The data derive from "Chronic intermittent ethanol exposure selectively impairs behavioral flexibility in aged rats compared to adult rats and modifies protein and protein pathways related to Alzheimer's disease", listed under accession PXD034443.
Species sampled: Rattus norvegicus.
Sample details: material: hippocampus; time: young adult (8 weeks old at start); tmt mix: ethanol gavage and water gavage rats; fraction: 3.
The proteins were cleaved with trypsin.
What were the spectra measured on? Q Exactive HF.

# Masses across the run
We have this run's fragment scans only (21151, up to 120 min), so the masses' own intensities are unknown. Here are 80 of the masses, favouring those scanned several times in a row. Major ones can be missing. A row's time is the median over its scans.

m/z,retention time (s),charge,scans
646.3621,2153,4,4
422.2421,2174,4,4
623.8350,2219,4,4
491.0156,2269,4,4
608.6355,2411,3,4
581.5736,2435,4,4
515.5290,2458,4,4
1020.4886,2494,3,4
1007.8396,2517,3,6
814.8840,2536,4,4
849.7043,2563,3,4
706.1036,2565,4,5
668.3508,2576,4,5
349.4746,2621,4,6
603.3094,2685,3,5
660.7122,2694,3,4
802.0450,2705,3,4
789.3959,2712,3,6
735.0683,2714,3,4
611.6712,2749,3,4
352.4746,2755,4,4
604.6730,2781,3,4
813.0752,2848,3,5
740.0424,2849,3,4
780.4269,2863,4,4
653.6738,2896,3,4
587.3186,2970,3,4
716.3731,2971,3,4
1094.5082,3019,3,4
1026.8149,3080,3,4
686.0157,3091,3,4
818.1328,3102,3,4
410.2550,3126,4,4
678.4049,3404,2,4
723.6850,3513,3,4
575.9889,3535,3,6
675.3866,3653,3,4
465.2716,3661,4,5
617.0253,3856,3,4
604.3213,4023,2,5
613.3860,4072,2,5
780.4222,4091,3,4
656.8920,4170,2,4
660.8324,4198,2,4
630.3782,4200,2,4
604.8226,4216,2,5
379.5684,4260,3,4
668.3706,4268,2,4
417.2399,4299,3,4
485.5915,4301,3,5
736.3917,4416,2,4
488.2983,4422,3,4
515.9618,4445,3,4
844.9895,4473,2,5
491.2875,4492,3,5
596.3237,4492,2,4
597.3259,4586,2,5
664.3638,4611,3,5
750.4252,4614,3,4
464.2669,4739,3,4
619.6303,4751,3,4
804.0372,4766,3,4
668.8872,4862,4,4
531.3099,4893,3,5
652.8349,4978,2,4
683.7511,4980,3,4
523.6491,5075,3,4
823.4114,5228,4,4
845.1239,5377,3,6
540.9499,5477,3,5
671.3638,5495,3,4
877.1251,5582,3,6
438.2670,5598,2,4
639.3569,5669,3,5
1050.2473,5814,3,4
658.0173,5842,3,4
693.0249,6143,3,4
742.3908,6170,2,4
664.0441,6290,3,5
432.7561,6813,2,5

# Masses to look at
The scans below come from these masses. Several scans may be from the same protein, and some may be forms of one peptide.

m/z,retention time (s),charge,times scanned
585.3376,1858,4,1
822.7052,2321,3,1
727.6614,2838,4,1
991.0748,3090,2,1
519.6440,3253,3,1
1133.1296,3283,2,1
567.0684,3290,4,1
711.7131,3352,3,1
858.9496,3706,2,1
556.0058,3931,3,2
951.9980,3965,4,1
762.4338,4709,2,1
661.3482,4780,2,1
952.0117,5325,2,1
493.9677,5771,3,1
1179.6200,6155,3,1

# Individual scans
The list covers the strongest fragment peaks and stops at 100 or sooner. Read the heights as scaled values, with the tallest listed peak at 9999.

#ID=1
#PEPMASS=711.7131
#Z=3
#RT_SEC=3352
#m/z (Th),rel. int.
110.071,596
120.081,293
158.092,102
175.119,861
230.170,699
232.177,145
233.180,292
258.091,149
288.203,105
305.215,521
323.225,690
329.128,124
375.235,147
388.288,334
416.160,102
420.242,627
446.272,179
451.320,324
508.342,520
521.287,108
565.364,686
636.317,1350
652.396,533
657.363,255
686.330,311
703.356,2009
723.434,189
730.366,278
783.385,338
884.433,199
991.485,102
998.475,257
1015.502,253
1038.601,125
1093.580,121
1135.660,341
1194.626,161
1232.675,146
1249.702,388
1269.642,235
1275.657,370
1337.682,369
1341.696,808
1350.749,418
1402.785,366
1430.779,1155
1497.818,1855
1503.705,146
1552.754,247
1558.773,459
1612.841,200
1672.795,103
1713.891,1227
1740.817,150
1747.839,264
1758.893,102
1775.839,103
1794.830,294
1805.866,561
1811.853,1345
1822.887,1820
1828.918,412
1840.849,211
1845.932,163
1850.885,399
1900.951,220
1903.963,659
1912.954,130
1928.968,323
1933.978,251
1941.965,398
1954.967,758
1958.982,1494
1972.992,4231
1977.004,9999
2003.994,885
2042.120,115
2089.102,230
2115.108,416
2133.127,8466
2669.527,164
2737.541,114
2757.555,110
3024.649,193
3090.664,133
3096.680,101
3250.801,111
Peak annotations:
ion	m/z
p	2133.13
y6	703.36
y10	1497.82
b3	636.32
y12	1713.89
b7	1430.78
y1	175.12
b1	420.24
tag ion	305.22
y9	1350.75
b11-NH3	1828.92
y8	1249.70
a7	1402.79
y7	1135.66
b4	783.39
y6-NH3	686.33
imm F	120.08
b6	998.48
y11	1612.84
b5	884.43
y4	446.27
b11	1845.93
y3	375.24
y8-NH3	1232.68
PC(+57.02)A internal	329.13
b2	521.29
y2	288.20
y1-NH3	158.09
PC(+57.02)AS internal	416.16
b10	1758.89
Peptide matches:
1) (+304.21)-DTDFTNK(+304.21)PC(+57.02)ASLR | very high
From: EH domain binding protein 1 (Ehbp1, F1LVX2)

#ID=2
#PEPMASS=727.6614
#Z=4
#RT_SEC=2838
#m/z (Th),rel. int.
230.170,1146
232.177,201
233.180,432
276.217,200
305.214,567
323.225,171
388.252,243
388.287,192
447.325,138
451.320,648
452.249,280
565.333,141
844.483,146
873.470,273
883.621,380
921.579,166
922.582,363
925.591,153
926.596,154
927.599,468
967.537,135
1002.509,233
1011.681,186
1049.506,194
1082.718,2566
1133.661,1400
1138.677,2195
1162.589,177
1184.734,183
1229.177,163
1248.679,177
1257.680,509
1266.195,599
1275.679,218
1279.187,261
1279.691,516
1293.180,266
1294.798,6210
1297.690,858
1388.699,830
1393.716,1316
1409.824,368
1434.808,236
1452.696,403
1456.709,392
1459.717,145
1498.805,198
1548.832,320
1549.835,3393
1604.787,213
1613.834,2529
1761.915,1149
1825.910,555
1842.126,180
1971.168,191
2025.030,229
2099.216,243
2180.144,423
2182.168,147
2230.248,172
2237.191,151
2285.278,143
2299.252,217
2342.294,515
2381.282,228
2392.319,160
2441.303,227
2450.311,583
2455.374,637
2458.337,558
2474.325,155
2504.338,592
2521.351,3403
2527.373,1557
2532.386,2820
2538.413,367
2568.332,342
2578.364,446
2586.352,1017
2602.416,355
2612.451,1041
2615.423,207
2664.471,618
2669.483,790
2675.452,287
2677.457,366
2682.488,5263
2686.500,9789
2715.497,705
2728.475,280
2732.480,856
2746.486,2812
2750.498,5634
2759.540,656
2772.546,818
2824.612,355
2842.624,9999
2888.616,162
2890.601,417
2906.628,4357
Peak annotations:
ion	m/z
y6	1294.80
b9-CH4SO	1549.84
y4	1082.72
b9	1613.83
b11-CH4SO	1761.92
y1	451.32
tag ion	305.21
b11	1825.91
y2	883.62
y7	1409.82
b1	452.25
b8-CH4SO	1434.81
b7-CH4SO	1002.51
b8	1498.81
y9	1971.17
y3	1011.68
y8	1842.13
b2	565.33
Peptide matches:
1) (+304.21)-M(+15.99)LGGEEEK(+304.21)DPDAQK(+304.21)K(+304.21) | very high
From: Complexin-2 (Cplx2, P84087)

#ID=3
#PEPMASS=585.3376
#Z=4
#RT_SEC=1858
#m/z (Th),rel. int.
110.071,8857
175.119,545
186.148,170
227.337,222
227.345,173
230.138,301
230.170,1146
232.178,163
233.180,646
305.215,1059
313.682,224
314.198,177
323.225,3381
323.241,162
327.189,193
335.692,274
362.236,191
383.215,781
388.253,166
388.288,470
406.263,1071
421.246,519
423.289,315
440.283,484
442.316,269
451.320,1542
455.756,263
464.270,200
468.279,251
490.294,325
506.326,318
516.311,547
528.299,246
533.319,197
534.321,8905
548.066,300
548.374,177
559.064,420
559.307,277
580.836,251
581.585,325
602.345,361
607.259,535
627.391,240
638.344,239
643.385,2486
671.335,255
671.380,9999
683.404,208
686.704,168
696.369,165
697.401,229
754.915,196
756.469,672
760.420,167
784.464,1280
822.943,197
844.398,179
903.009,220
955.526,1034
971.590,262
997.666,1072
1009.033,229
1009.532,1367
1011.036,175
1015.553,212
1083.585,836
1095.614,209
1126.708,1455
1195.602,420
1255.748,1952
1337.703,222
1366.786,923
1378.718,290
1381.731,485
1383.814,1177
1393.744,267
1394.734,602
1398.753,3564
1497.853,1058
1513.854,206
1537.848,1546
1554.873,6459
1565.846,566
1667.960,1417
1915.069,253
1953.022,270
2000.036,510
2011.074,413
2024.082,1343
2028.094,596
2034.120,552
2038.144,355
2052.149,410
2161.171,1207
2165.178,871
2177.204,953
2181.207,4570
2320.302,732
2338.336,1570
Peak annotations:
ion	m/z
b3	671.38
b2	534.32
imm H	110.07
y8	1554.87
a3	643.39
y5	1255.75
p	2338.34
y8-NH3	1537.85
y1	451.32
y4	1126.71
y9	1667.96
b4	784.46
y6	1383.81
y3	997.67
b1	406.26
tag ion	305.22
y7	1497.85
b6	955.53
y6-NH3	1366.79
b7	1083.59
a4	756.47
b2-H2O	516.31
b5++	421.25
b8-NH3	1195.60
y10+++	602.35
a2	506.33
y2++	442.32
b9++	671.34
y11-H2O	1915.07
p-H2O++++	580.84
y10++	903.01
y6-H2O++	683.40
b3-H2O++	327.19
Peptide matches:
1) (+304.21)-TQHIGNQEENK(+304.21)K(+304.21) | very high
From: Receptor-type tyrosine-protein phosphatase C (Ptprc, P04157)

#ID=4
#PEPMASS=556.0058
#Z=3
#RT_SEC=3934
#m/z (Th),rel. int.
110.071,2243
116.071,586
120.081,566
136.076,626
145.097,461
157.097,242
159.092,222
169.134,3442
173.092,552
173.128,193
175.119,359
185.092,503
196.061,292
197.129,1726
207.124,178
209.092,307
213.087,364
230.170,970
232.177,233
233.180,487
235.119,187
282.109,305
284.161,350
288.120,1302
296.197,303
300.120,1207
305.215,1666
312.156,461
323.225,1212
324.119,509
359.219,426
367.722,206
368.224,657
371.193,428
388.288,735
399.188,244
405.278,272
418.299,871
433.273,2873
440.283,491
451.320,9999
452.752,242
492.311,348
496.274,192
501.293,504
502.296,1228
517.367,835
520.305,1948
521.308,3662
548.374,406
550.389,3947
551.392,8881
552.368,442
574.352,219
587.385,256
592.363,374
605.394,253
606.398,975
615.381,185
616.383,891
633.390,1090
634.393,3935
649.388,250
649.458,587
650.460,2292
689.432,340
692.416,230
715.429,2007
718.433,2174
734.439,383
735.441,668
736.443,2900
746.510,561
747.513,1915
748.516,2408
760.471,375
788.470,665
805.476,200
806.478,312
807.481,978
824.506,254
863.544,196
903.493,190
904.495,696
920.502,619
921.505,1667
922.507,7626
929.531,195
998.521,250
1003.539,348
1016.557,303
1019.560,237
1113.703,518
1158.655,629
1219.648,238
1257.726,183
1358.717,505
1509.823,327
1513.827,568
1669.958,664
Peak annotations:
ion	m/z
y1	451.32
y2	550.39
b1	433.27
b2	520.31
tag ion	305.22
TAD internal	288.12
b2-H2O	502.30
b3	633.39
b6	920.50
y3	649.46
y4	746.51
DPV internal	312.16
b4	734.44
a2	492.31
PVV internal	296.20
a1	405.28
a3	605.39
b5	805.48
b3-H2O	615.38
Peptide matches:
1) (+304.21)-QSLTADPVVK(+304.21) | very high
From: Heat shock 70 kDa protein 4 (Hspa4, O88600)

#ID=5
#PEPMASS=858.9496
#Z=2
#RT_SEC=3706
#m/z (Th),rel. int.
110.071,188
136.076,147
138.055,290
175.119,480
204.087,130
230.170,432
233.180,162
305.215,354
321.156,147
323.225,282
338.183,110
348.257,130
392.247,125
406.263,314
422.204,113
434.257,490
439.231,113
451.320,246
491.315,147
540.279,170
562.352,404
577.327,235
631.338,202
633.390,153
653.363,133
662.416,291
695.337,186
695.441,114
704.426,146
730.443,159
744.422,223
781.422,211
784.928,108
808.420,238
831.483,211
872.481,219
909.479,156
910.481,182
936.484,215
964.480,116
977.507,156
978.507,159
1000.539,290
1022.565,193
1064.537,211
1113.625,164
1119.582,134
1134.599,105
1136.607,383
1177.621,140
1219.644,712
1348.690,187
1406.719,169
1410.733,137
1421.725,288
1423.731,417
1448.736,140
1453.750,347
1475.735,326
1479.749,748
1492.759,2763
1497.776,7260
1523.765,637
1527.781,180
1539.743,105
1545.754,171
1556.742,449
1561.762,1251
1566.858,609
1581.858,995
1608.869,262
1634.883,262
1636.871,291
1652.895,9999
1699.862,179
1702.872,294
Peak annotations:
ion	m/z
y10-CH4SO	1219.64
b1	434.26
y1	175.12
y9	1136.61
tag ion	305.22
a1	406.26
b6-CH4SO	1000.54
b4	808.42
b4-CH4SO	744.42
b5-CH4SO	872.48
b5	936.48
b6	1064.54
y6	781.42
b3-CH4SO	631.34
y8	1022.57
b3	695.34
y4	540.28
b7-CH4SO	1113.63
y7	909.48
y2-NH3	321.16
imm Y	136.08
b7	1177.62
y9-NH3	1119.58
y5	653.36
y3	439.23
y3-NH3	422.20
y2	338.18
Peptide matches:
1) (+304.21)-EM(+15.99)NIQQLTTYR | high
From: Calretinin (Calb2, P47728)

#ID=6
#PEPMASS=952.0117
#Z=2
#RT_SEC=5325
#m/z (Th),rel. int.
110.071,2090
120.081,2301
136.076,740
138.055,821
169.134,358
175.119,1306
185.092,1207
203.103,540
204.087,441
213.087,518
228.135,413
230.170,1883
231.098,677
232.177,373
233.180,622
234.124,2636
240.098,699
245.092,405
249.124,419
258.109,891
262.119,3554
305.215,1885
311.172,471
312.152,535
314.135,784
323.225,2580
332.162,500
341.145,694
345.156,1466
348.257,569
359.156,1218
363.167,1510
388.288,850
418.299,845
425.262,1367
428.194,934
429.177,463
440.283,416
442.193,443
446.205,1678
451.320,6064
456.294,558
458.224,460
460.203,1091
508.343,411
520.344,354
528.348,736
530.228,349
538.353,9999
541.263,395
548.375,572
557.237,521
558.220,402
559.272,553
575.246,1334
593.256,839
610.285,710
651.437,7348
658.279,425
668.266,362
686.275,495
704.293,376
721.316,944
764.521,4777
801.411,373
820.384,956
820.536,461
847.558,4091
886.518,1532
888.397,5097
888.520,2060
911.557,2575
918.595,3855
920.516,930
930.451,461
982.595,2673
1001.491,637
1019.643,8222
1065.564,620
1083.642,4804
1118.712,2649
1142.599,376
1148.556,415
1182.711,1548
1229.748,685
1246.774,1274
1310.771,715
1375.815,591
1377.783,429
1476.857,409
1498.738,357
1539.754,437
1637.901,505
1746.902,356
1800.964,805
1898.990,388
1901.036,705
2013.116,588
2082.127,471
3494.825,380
Peak annotations:
ion	m/z
y2	538.35
y7-CH4SO	1019.64
y3	651.44
y1	451.32
y7	1083.64
y4	764.52
y5-CH4SO	847.56
y6-CH4SO	918.60
b2	262.12
y6	982.60
y8-CH4SO	1118.71
a2	234.12
y5	911.56
imm F	120.08
tag ion	305.22
b4-H2O	446.21
y8	1182.71
b3	363.17
b3-H2O	345.16
b5-H2O	575.25
y9-CH4SO	1246.77
TEQ internal	359.16
TT-H2O internal	185.09
TTEQ internal	460.20
b7	820.38
b6	721.32
EQ internal	258.11
b5	593.26
y9	1310.77
EQ-H2O internal	240.10
TEQ-H2O internal	341.15
TE internal	231.10
y10-CH4SO	1375.82
TT internal	203.10
TE-H2O internal	213.09
AM(+15.99)L internal	332.16
TEQV internal	458.22
FT internal	249.12
QV internal	228.14
y11-CH4SO	1476.86
b2-NH3	245.09
b6-NH3	704.29
y2-H2O	520.34
Peptide matches:
1) NFTTEQVTAM(+15.99)LLSK(+304.21) | very high
From: Heat shock 70 kDa protein 4 (Hspa4, O88600)

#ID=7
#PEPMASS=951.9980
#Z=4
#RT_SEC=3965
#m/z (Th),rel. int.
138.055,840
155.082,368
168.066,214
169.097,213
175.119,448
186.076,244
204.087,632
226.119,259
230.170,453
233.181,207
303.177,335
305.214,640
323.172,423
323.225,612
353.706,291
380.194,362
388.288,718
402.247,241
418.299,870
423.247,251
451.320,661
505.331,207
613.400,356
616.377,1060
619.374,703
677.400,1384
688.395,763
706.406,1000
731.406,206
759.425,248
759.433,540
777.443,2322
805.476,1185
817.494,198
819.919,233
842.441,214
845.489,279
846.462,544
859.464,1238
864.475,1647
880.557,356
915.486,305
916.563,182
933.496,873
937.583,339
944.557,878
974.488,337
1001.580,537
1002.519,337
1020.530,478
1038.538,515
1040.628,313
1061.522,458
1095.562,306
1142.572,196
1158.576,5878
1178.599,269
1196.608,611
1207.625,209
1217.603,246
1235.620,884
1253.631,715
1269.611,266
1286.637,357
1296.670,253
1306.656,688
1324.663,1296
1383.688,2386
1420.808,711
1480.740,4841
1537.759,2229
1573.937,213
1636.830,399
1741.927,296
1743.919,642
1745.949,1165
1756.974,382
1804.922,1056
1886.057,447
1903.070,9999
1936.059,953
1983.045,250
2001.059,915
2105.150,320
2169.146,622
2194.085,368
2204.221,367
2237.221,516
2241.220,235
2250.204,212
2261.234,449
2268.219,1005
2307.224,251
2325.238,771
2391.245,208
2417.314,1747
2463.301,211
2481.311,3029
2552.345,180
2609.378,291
Peak annotations:
ion	m/z
y10	1158.58
y13	1480.74
y20	2481.31
y12	1383.69
b5	777.44
y14	1537.76
y20-CH4SO	2417.31
b6	864.48
PM(+15.99)K(+304.21) internal	677.40
b12	1324.66
y7	859.46
y5	616.38
y17	1804.92
b18	2268.22
b4	706.41
b15	2001.06
b11-H2O	1235.62
PM(+15.99)K(+304.21)PAV internal	944.56
b7-H2O	933.50
b1	418.30
b19	2325.24
b4-H2O	688.40
b11	1253.63
b3	619.37
b12-H2O	1306.66
tag ion	305.21
b17	2169.15
b10	1196.61
b6-H2O	846.46
b5-H2O	759.43
y18	2237.22
b8	1038.54
b8-H2O	1020.53
y9	1061.52
b19-CH4SO	2261.23
y1	175.12
PPQ internal	323.17
y15	1636.83
GP internal	155.08
b18-CH4SO	2204.22
GPPQ internal	380.19
y11	1286.64
y8	974.49
y2	303.18
b17-CH4SO	2105.15
b9	1095.56
y22	2609.38
PM(+15.99)K(+304.21)PA internal	845.49
b10-H2O	1178.60
y11-NH3	1269.61
PQ internal	226.12
y22-NH3++	1296.67
b19-H2O	2307.22
b15-H2O	1983.05
y3	402.25
y7-NH3	842.44
AP internal	169.10
b18-H2O	2250.20
y20-H2O	2463.30
b2	505.33
y6	731.41
y21	2552.35
Peptide matches:
1) (+304.21)-ISNSASSSGTGAPM(+15.99)K(+304.21)PAVGPPQPSDQDTLVQR | very high
From: PDZ and LIM domain protein 5 (Pdlim5, Q62920)

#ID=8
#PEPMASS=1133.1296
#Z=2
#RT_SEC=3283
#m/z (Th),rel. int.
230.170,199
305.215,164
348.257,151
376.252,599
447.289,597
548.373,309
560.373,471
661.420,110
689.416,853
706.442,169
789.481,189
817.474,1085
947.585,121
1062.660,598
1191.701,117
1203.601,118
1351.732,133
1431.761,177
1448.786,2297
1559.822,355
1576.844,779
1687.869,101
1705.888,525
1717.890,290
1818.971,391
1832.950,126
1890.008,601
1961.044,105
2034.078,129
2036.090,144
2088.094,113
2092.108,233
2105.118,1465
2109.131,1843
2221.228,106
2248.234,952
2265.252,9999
Peak annotations:
ion	m/z
p	2265.25
y10	1448.79
b5	817.47
b4	689.42
y11	1576.84
y14	1890.01
b1	376.25
y7	1062.66
b2	447.29
y12	1705.89
b3	560.37
y13	1818.97
y11-NH3	1559.82
y2	548.37
b13	1717.89
a5	789.48
y10-NH3	1431.76
tag ion	305.22
a1	348.26
y9	1351.73
b8	1203.60
y8	1191.70
a4	661.42
y12-H2O	1687.87
Peptide matches:
1) (+304.21)-AALEQPC(+57.02)EGSLTRPK(+304.21) | very high
From: Complexin-2 (Cplx2, P84087)

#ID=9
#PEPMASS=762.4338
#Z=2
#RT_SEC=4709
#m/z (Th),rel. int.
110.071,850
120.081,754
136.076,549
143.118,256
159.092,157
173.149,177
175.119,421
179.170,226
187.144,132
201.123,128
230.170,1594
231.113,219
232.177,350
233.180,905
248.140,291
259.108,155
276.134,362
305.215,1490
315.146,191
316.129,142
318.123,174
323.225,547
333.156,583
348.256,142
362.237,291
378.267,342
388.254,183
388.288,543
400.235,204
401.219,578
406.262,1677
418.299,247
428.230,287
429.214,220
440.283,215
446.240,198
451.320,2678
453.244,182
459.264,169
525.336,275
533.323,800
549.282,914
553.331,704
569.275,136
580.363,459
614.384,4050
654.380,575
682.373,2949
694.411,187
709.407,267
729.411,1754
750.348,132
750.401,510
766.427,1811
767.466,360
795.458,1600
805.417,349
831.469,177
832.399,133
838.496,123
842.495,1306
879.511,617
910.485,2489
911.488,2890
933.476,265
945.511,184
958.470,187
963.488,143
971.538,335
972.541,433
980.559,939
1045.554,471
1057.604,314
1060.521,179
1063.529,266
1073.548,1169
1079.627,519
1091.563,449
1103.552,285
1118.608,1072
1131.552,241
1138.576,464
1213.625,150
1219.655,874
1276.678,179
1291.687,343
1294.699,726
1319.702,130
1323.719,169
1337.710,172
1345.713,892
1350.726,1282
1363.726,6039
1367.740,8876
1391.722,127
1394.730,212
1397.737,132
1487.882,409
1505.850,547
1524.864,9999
Peak annotations:
ion	m/z
y2	614.38
b3	682.37
b5 M+1	911.49
y1	451.32
b5	910.49
y3	729.41
b1	406.26
b4	795.46
tag ion	305.22
y4	842.50
b6	1073.55
y6	1118.61
imm F	120.08
b2	553.33
a3	654.38
imm Y	136.08
a6	1045.55
a4	767.47
a1	378.27
y5	971.54
a2	525.34
Peptide matches:
1) (+304.21)-TFELDYK(+304.21) | very high
From: Beta-galactosidase (Glb1, A6I3N5)

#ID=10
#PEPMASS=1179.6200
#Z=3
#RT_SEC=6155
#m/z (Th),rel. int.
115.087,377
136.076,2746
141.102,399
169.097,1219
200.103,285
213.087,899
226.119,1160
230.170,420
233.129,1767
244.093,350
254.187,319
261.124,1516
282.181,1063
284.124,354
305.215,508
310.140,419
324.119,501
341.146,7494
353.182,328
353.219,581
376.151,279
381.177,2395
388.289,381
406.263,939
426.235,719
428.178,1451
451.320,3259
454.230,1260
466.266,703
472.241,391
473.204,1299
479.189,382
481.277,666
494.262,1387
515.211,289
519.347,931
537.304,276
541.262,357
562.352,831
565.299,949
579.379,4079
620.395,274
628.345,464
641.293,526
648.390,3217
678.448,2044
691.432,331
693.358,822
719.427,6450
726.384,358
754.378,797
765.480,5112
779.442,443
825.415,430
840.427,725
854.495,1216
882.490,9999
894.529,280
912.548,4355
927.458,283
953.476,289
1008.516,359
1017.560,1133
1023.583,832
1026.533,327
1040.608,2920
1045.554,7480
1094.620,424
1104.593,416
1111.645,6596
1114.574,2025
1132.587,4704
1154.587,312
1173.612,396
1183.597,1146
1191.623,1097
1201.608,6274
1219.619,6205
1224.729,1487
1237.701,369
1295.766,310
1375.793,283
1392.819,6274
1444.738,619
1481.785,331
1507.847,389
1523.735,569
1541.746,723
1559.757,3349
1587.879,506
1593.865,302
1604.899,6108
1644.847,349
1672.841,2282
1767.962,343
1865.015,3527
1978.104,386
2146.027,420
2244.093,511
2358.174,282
Peak annotations:
ion	m/z
b5	882.49
PQD internal	341.15
b6	1045.55
y7	1111.65
b4	719.43
b8-H2O	1201.61
y10	1392.82
b8	1219.62
y12	1604.90
y4	765.48
b7	1132.59
y5	912.55
y2	579.38
y14	1865.02
b11	1559.76
y1	451.32
b3	648.39
y6	1040.61
imm Y	136.08
PDPA internal	381.18
b12	1672.84
y3	678.45
b7-H2O	1114.57
PY-CO internal	233.13
PY internal	261.12
y8	1224.73
SPQD internal	428.18
PDPAI internal	494.26
PYPD internal	473.20
PQDL internal	454.23
PA internal	169.10
a5	854.50
PQ internal	226.12
a6	1017.56
a8	1191.62
PAI internal	282.18
PDPAIA internal	565.30
b1	406.26
b2	519.35
PD internal	213.09
y6-NH3	1023.58
y2-NH3	562.35
b11-H2O	1541.75
PAIAQ internal	481.28
b10	1444.74
PAIA internal	353.22
PYPDPA internal	641.29
tag ion	305.22
y12-NH3	1587.88
PAIAQF internal	628.35
y7-NH3	1094.62
PDP internal	310.14
a7	1104.59
PA-CO internal	141.10
p-H2O+++	1173.61
y11	1507.85
y15	1978.10
DPA internal	284.12
QD internal	244.09
a12	1644.85
y13	1767.96
a4	691.43
y9	1295.77
AQ internal	200.10
y10-NH3	1375.79
YPD internal	376.15
a3	620.40
Peptide matches:
1) (+304.21)-TLEAYYSSPQDLPYPDPAIAQFSVQK(+304.21) | very high
From: Heat shock 70 kDa protein 4 (Hspa4, O88600)

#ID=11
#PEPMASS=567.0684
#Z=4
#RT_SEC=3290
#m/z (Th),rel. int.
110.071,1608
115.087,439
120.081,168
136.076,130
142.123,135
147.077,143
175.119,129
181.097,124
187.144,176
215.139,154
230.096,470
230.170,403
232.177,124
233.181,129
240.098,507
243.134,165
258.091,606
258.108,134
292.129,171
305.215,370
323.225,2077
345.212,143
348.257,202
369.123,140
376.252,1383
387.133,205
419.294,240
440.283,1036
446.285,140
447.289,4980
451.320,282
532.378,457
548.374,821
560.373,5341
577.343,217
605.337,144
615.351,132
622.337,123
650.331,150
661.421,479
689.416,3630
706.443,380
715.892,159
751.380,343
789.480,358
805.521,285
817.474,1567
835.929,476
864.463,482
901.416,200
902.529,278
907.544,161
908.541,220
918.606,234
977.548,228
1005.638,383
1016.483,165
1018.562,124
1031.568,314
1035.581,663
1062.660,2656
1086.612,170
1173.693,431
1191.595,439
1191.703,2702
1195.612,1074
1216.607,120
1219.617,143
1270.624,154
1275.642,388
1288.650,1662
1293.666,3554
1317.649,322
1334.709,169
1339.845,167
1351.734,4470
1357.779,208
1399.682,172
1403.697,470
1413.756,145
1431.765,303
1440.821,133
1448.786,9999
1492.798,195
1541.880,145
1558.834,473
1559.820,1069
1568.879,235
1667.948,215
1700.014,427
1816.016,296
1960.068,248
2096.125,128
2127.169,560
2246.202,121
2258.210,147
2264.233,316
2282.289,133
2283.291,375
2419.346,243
The same neutral mass as scan 8, in a different charge state and at about the same time. The peaks in common include that scan's b3, b4, b5, y2, y7, y8, y9 and y10.
Peak annotations:
ion	m/z
y10	1448.79
b3	560.37
b2	447.29
y9	1351.73
b4	689.42
y8	1191.70
y7	1062.66
b5	817.47
b1	376.25
y11-NH3	1559.82
y2	548.37
PC(+57.02) internal	258.09
EQ-H2O internal	240.10
a4	661.42
y11-H2O	1558.83
PC(+57.02)-CO internal	230.10
a3	532.38
y8-H2O	1173.69
y6	1005.64
tag ion	305.22
a5	789.48
y10-NH3	1431.77
y4	805.52
y1	451.32
a2	419.29
y5	918.61
PC(+57.02)E internal	387.13
a1	348.26
LT-CO internal	187.14
y9-NH3	1334.71
LE internal	243.13
y10-H2O++	715.89
LT internal	215.14
PC(+57.02)E-H2O internal	369.12
EQ internal	258.11
Peptide matches:
1) (+304.21)-AALEQPC(+57.02)EGSLTRPK(+304.21) | very high
From: Complexin-2 (Cplx2, P84087)

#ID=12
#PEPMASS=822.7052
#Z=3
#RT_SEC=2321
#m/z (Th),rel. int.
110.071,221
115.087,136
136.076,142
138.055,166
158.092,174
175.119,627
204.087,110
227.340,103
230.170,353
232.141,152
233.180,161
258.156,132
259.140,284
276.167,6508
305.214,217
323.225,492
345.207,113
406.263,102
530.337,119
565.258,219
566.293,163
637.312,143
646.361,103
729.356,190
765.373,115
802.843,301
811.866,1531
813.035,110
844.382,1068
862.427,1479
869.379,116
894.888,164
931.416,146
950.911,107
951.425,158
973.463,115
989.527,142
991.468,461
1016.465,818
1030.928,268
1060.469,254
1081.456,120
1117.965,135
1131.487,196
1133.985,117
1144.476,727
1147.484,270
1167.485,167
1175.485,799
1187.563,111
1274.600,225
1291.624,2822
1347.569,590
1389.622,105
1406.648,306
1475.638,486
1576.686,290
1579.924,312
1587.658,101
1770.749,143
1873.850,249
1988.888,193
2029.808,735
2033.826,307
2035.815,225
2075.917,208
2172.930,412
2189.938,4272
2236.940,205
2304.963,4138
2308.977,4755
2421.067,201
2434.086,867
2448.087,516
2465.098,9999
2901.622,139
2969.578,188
Peak annotations:
ion	m/z
y2	276.17
y12	1291.62
y15++	811.87
y8	862.43
b4	844.38
b7	1175.49
y1	175.12
b10	1475.64
y9	991.47
b17-H2O	2172.93
y13	1406.65
b11++	802.84
y2-NH3	259.14
a7	1147.48
y18++	1030.93
y12-NH3	1274.60
y5	565.26
tag ion	305.21
b16	2075.92
b15	1988.89
b3	729.36
y1-NH3	158.09
b13++	894.89
b2	566.29
b14++	951.43
b5	931.42
y12-H2O++	637.31
b13-H2O	1770.75
imm Y	136.08
y2-H2O	258.16
y16++	869.38
y9-H2O	973.46
y7	765.37
y11-NH3	1187.56
y17++	950.91
y13-NH3	1389.62
b1	406.26
b11-NH3	1587.66
Peptide matches:
1) (+304.21)-TC(+57.02)YDSEDSGREPSISSDTR | very high
From: ubiquitinyl hydrolase 1 (Usp54, A0A0G2JTN3)

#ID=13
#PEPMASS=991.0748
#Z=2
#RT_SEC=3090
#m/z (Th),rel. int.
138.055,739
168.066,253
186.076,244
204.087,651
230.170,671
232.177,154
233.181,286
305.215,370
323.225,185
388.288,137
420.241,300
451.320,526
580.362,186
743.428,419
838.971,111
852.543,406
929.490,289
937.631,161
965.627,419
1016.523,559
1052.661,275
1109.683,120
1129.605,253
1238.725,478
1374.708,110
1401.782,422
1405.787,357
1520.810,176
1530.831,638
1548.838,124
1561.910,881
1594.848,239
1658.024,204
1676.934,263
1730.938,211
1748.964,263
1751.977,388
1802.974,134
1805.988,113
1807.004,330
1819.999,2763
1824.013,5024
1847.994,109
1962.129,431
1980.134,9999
Peak annotations:
ion	m/z
y8	1561.91
b8	1530.83
y6	1016.52
y1	451.32
b6	1238.73
b7	1401.78
y3	743.43
b3	965.63
b2	852.54
tag ion	305.22
b1	420.24
y5	929.49
b4	1052.66
y7	1129.61
y2	580.36
a3	937.63
b5	1109.68
Peptide matches:
1) (+304.21)-DK(+304.21)LSGEYEK(+304.21) | very high
From: Heat shock 70 kDa protein 4 (Hspa4, O88600)

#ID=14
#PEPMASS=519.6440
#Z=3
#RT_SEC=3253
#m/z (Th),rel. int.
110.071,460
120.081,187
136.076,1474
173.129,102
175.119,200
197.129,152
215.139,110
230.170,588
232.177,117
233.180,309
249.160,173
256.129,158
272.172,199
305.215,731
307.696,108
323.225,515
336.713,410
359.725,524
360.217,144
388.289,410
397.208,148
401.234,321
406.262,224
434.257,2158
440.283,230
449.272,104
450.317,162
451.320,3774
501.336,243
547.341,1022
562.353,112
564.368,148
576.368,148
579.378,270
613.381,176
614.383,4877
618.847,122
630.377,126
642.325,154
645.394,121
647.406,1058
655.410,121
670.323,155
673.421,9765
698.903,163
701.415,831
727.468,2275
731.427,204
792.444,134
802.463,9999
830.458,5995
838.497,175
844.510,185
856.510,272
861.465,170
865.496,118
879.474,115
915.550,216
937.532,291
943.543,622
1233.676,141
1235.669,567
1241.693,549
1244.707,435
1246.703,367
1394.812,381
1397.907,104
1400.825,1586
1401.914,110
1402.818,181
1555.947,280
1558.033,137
Peak annotations:
ion	m/z
a5	802.46
a4	673.42
b5	830.46
y2	614.38
y1	451.32
y3	727.47
imm Y	136.08
b4	701.42
tag ion	305.22
b6	943.54
y4	856.51
a6	915.55
y4-H2O	838.50
b3	630.38
y2++	307.70
Peptide matches:
1) (+304.21)-IPDAEIYK(+304.21) | very high
From: Synaptojanin-2 (Synj2, O55207)

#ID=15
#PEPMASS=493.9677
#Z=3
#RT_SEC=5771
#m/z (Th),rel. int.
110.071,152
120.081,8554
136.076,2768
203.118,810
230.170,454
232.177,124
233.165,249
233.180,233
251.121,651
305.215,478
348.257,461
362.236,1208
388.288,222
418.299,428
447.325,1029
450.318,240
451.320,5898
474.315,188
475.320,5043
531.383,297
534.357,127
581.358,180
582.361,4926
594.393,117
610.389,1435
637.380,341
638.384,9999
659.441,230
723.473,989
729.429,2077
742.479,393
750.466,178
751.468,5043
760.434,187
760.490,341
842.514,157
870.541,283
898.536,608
Peak annotations:
ion	m/z
b3	638.38
imm F	120.08
y1	451.32
b2	475.32
b4	751.47
y2	582.36
imm Y	136.08
y3	729.43
a3	610.39
b1	362.24
a2	447.33
a4	723.47
b5	898.54
tag ion	305.22
a5	870.54
y4	842.51
Peptide matches:
1) (+304.21)-GIYLFMK(+304.21) | very high
From: MICOS complex subunit (Apool, A6IV95)

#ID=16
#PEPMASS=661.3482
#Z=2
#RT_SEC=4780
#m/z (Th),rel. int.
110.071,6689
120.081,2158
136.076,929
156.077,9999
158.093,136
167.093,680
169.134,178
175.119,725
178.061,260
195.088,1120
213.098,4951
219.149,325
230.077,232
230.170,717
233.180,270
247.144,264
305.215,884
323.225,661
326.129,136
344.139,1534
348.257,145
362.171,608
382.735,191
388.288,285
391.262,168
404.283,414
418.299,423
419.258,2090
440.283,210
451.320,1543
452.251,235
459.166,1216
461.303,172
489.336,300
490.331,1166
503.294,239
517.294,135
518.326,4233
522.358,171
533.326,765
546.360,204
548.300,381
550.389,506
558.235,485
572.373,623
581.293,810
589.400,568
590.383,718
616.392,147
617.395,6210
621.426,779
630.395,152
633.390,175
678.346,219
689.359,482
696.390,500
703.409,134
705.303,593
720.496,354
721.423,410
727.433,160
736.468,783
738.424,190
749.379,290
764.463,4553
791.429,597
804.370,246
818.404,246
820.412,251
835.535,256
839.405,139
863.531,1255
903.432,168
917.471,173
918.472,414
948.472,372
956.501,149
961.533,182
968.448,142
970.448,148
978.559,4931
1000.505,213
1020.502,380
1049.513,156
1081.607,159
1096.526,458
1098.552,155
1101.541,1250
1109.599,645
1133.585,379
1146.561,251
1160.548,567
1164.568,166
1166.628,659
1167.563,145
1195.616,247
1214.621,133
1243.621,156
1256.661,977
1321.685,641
Peak annotations:
ion	m/z
y1	156.08
imm H	110.07
b3	617.40
y2	213.10
b6	978.56
b4	764.46
b2	518.33
imm F	120.08
b1	419.26
y3	344.14
b5	863.53
y4	459.17
a2	490.33
y2-H2O	195.09
tag ion	305.22
a4	736.47
b8	1166.63
b7	1109.60
p	1321.69
FVD internal	362.17
y6	705.30
a3	589.40
y5	558.24
VF-CO internal	219.15
VF internal	247.14
a5	835.54
y7	804.37
b6-NH3	961.53
a1	391.26
y8	903.43
a7	1081.61
y3-H2O	326.13
Peptide matches:
1) (+304.21)-NVVFVDMGH | very high
From: Heat shock 70 kDa protein 4 (Hspa4, O88600)

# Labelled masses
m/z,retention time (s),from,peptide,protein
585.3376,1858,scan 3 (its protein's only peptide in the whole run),(+304.21)-TQHIGNQEENK(+304.21)K(+304.21),Ptprc (rests on one peptide)
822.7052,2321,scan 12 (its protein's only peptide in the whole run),(+304.21)-TC(+57.02)YDSEDSGREPSISSDTR,Usp54 (rests on one peptide)
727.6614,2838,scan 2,(+304.21)-M(+15.99)LGGEEEK(+304.21)DPDAQK(+304.21)K(+304.21),Cplx2
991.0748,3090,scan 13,(+304.21)-DK(+304.21)LSGEYEK(+304.21),Hspa4
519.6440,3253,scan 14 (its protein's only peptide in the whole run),(+304.21)-IPDAEIYK(+304.21),Synj2 (rests on one peptide)
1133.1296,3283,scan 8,(+304.21)-AALEQPC(+57.02)EGSLTRPK(+304.21),Cplx2
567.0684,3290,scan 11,(+304.21)-AALEQPC(+57.02)EGSLTRPK(+304.21),Cplx2
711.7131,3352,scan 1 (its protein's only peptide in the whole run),(+304.21)-DTDFTNK(+304.21)PC(+57.02)ASLR,Ehbp1 (rests on one peptide)
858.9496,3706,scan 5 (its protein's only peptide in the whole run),(+304.21)-EM(+15.99)NIQQLTTYR,Calb2 (rests on one peptide)
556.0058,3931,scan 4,(+304.21)-QSLTADPVVK(+304.21),Hspa4
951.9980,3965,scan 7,(+304.21)-ISNSASSSGTGAPM(+15.99)K(+304.21)PAVGPPQPSDQDTLVQR,Pdlim5
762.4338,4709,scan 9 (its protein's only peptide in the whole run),(+304.21)-TFELDYK(+304.21),Glb1 (rests on one peptide)
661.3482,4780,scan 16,(+304.21)-NVVFVDMGH,Hspa4
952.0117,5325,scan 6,NFTTEQVTAM(+15.99)LLSK(+304.21),Hspa4
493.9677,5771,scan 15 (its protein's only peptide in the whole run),(+304.21)-GIYLFMK(+304.21),Apool (rests on one peptide)
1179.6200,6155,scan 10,(+304.21)-TLEAYYSSPQDLPYPDPAIAQFSVQK(+304.21),Hspa4

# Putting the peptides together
- Scans 2, 8 and 11: 2 peptides of Complexin-2 (Cplx2, P84087). These scans cover residues 19-33 and 84-98 of its 134 residues.
- Scans 4, 6, 10, 13 and 16: 5 peptides of Heat shock 70 kDa protein 4 (Hspa4, O88600). These scans cover residues 111-124, 197-205, 441-466, 630-638 and 755-764 of its 840 residues.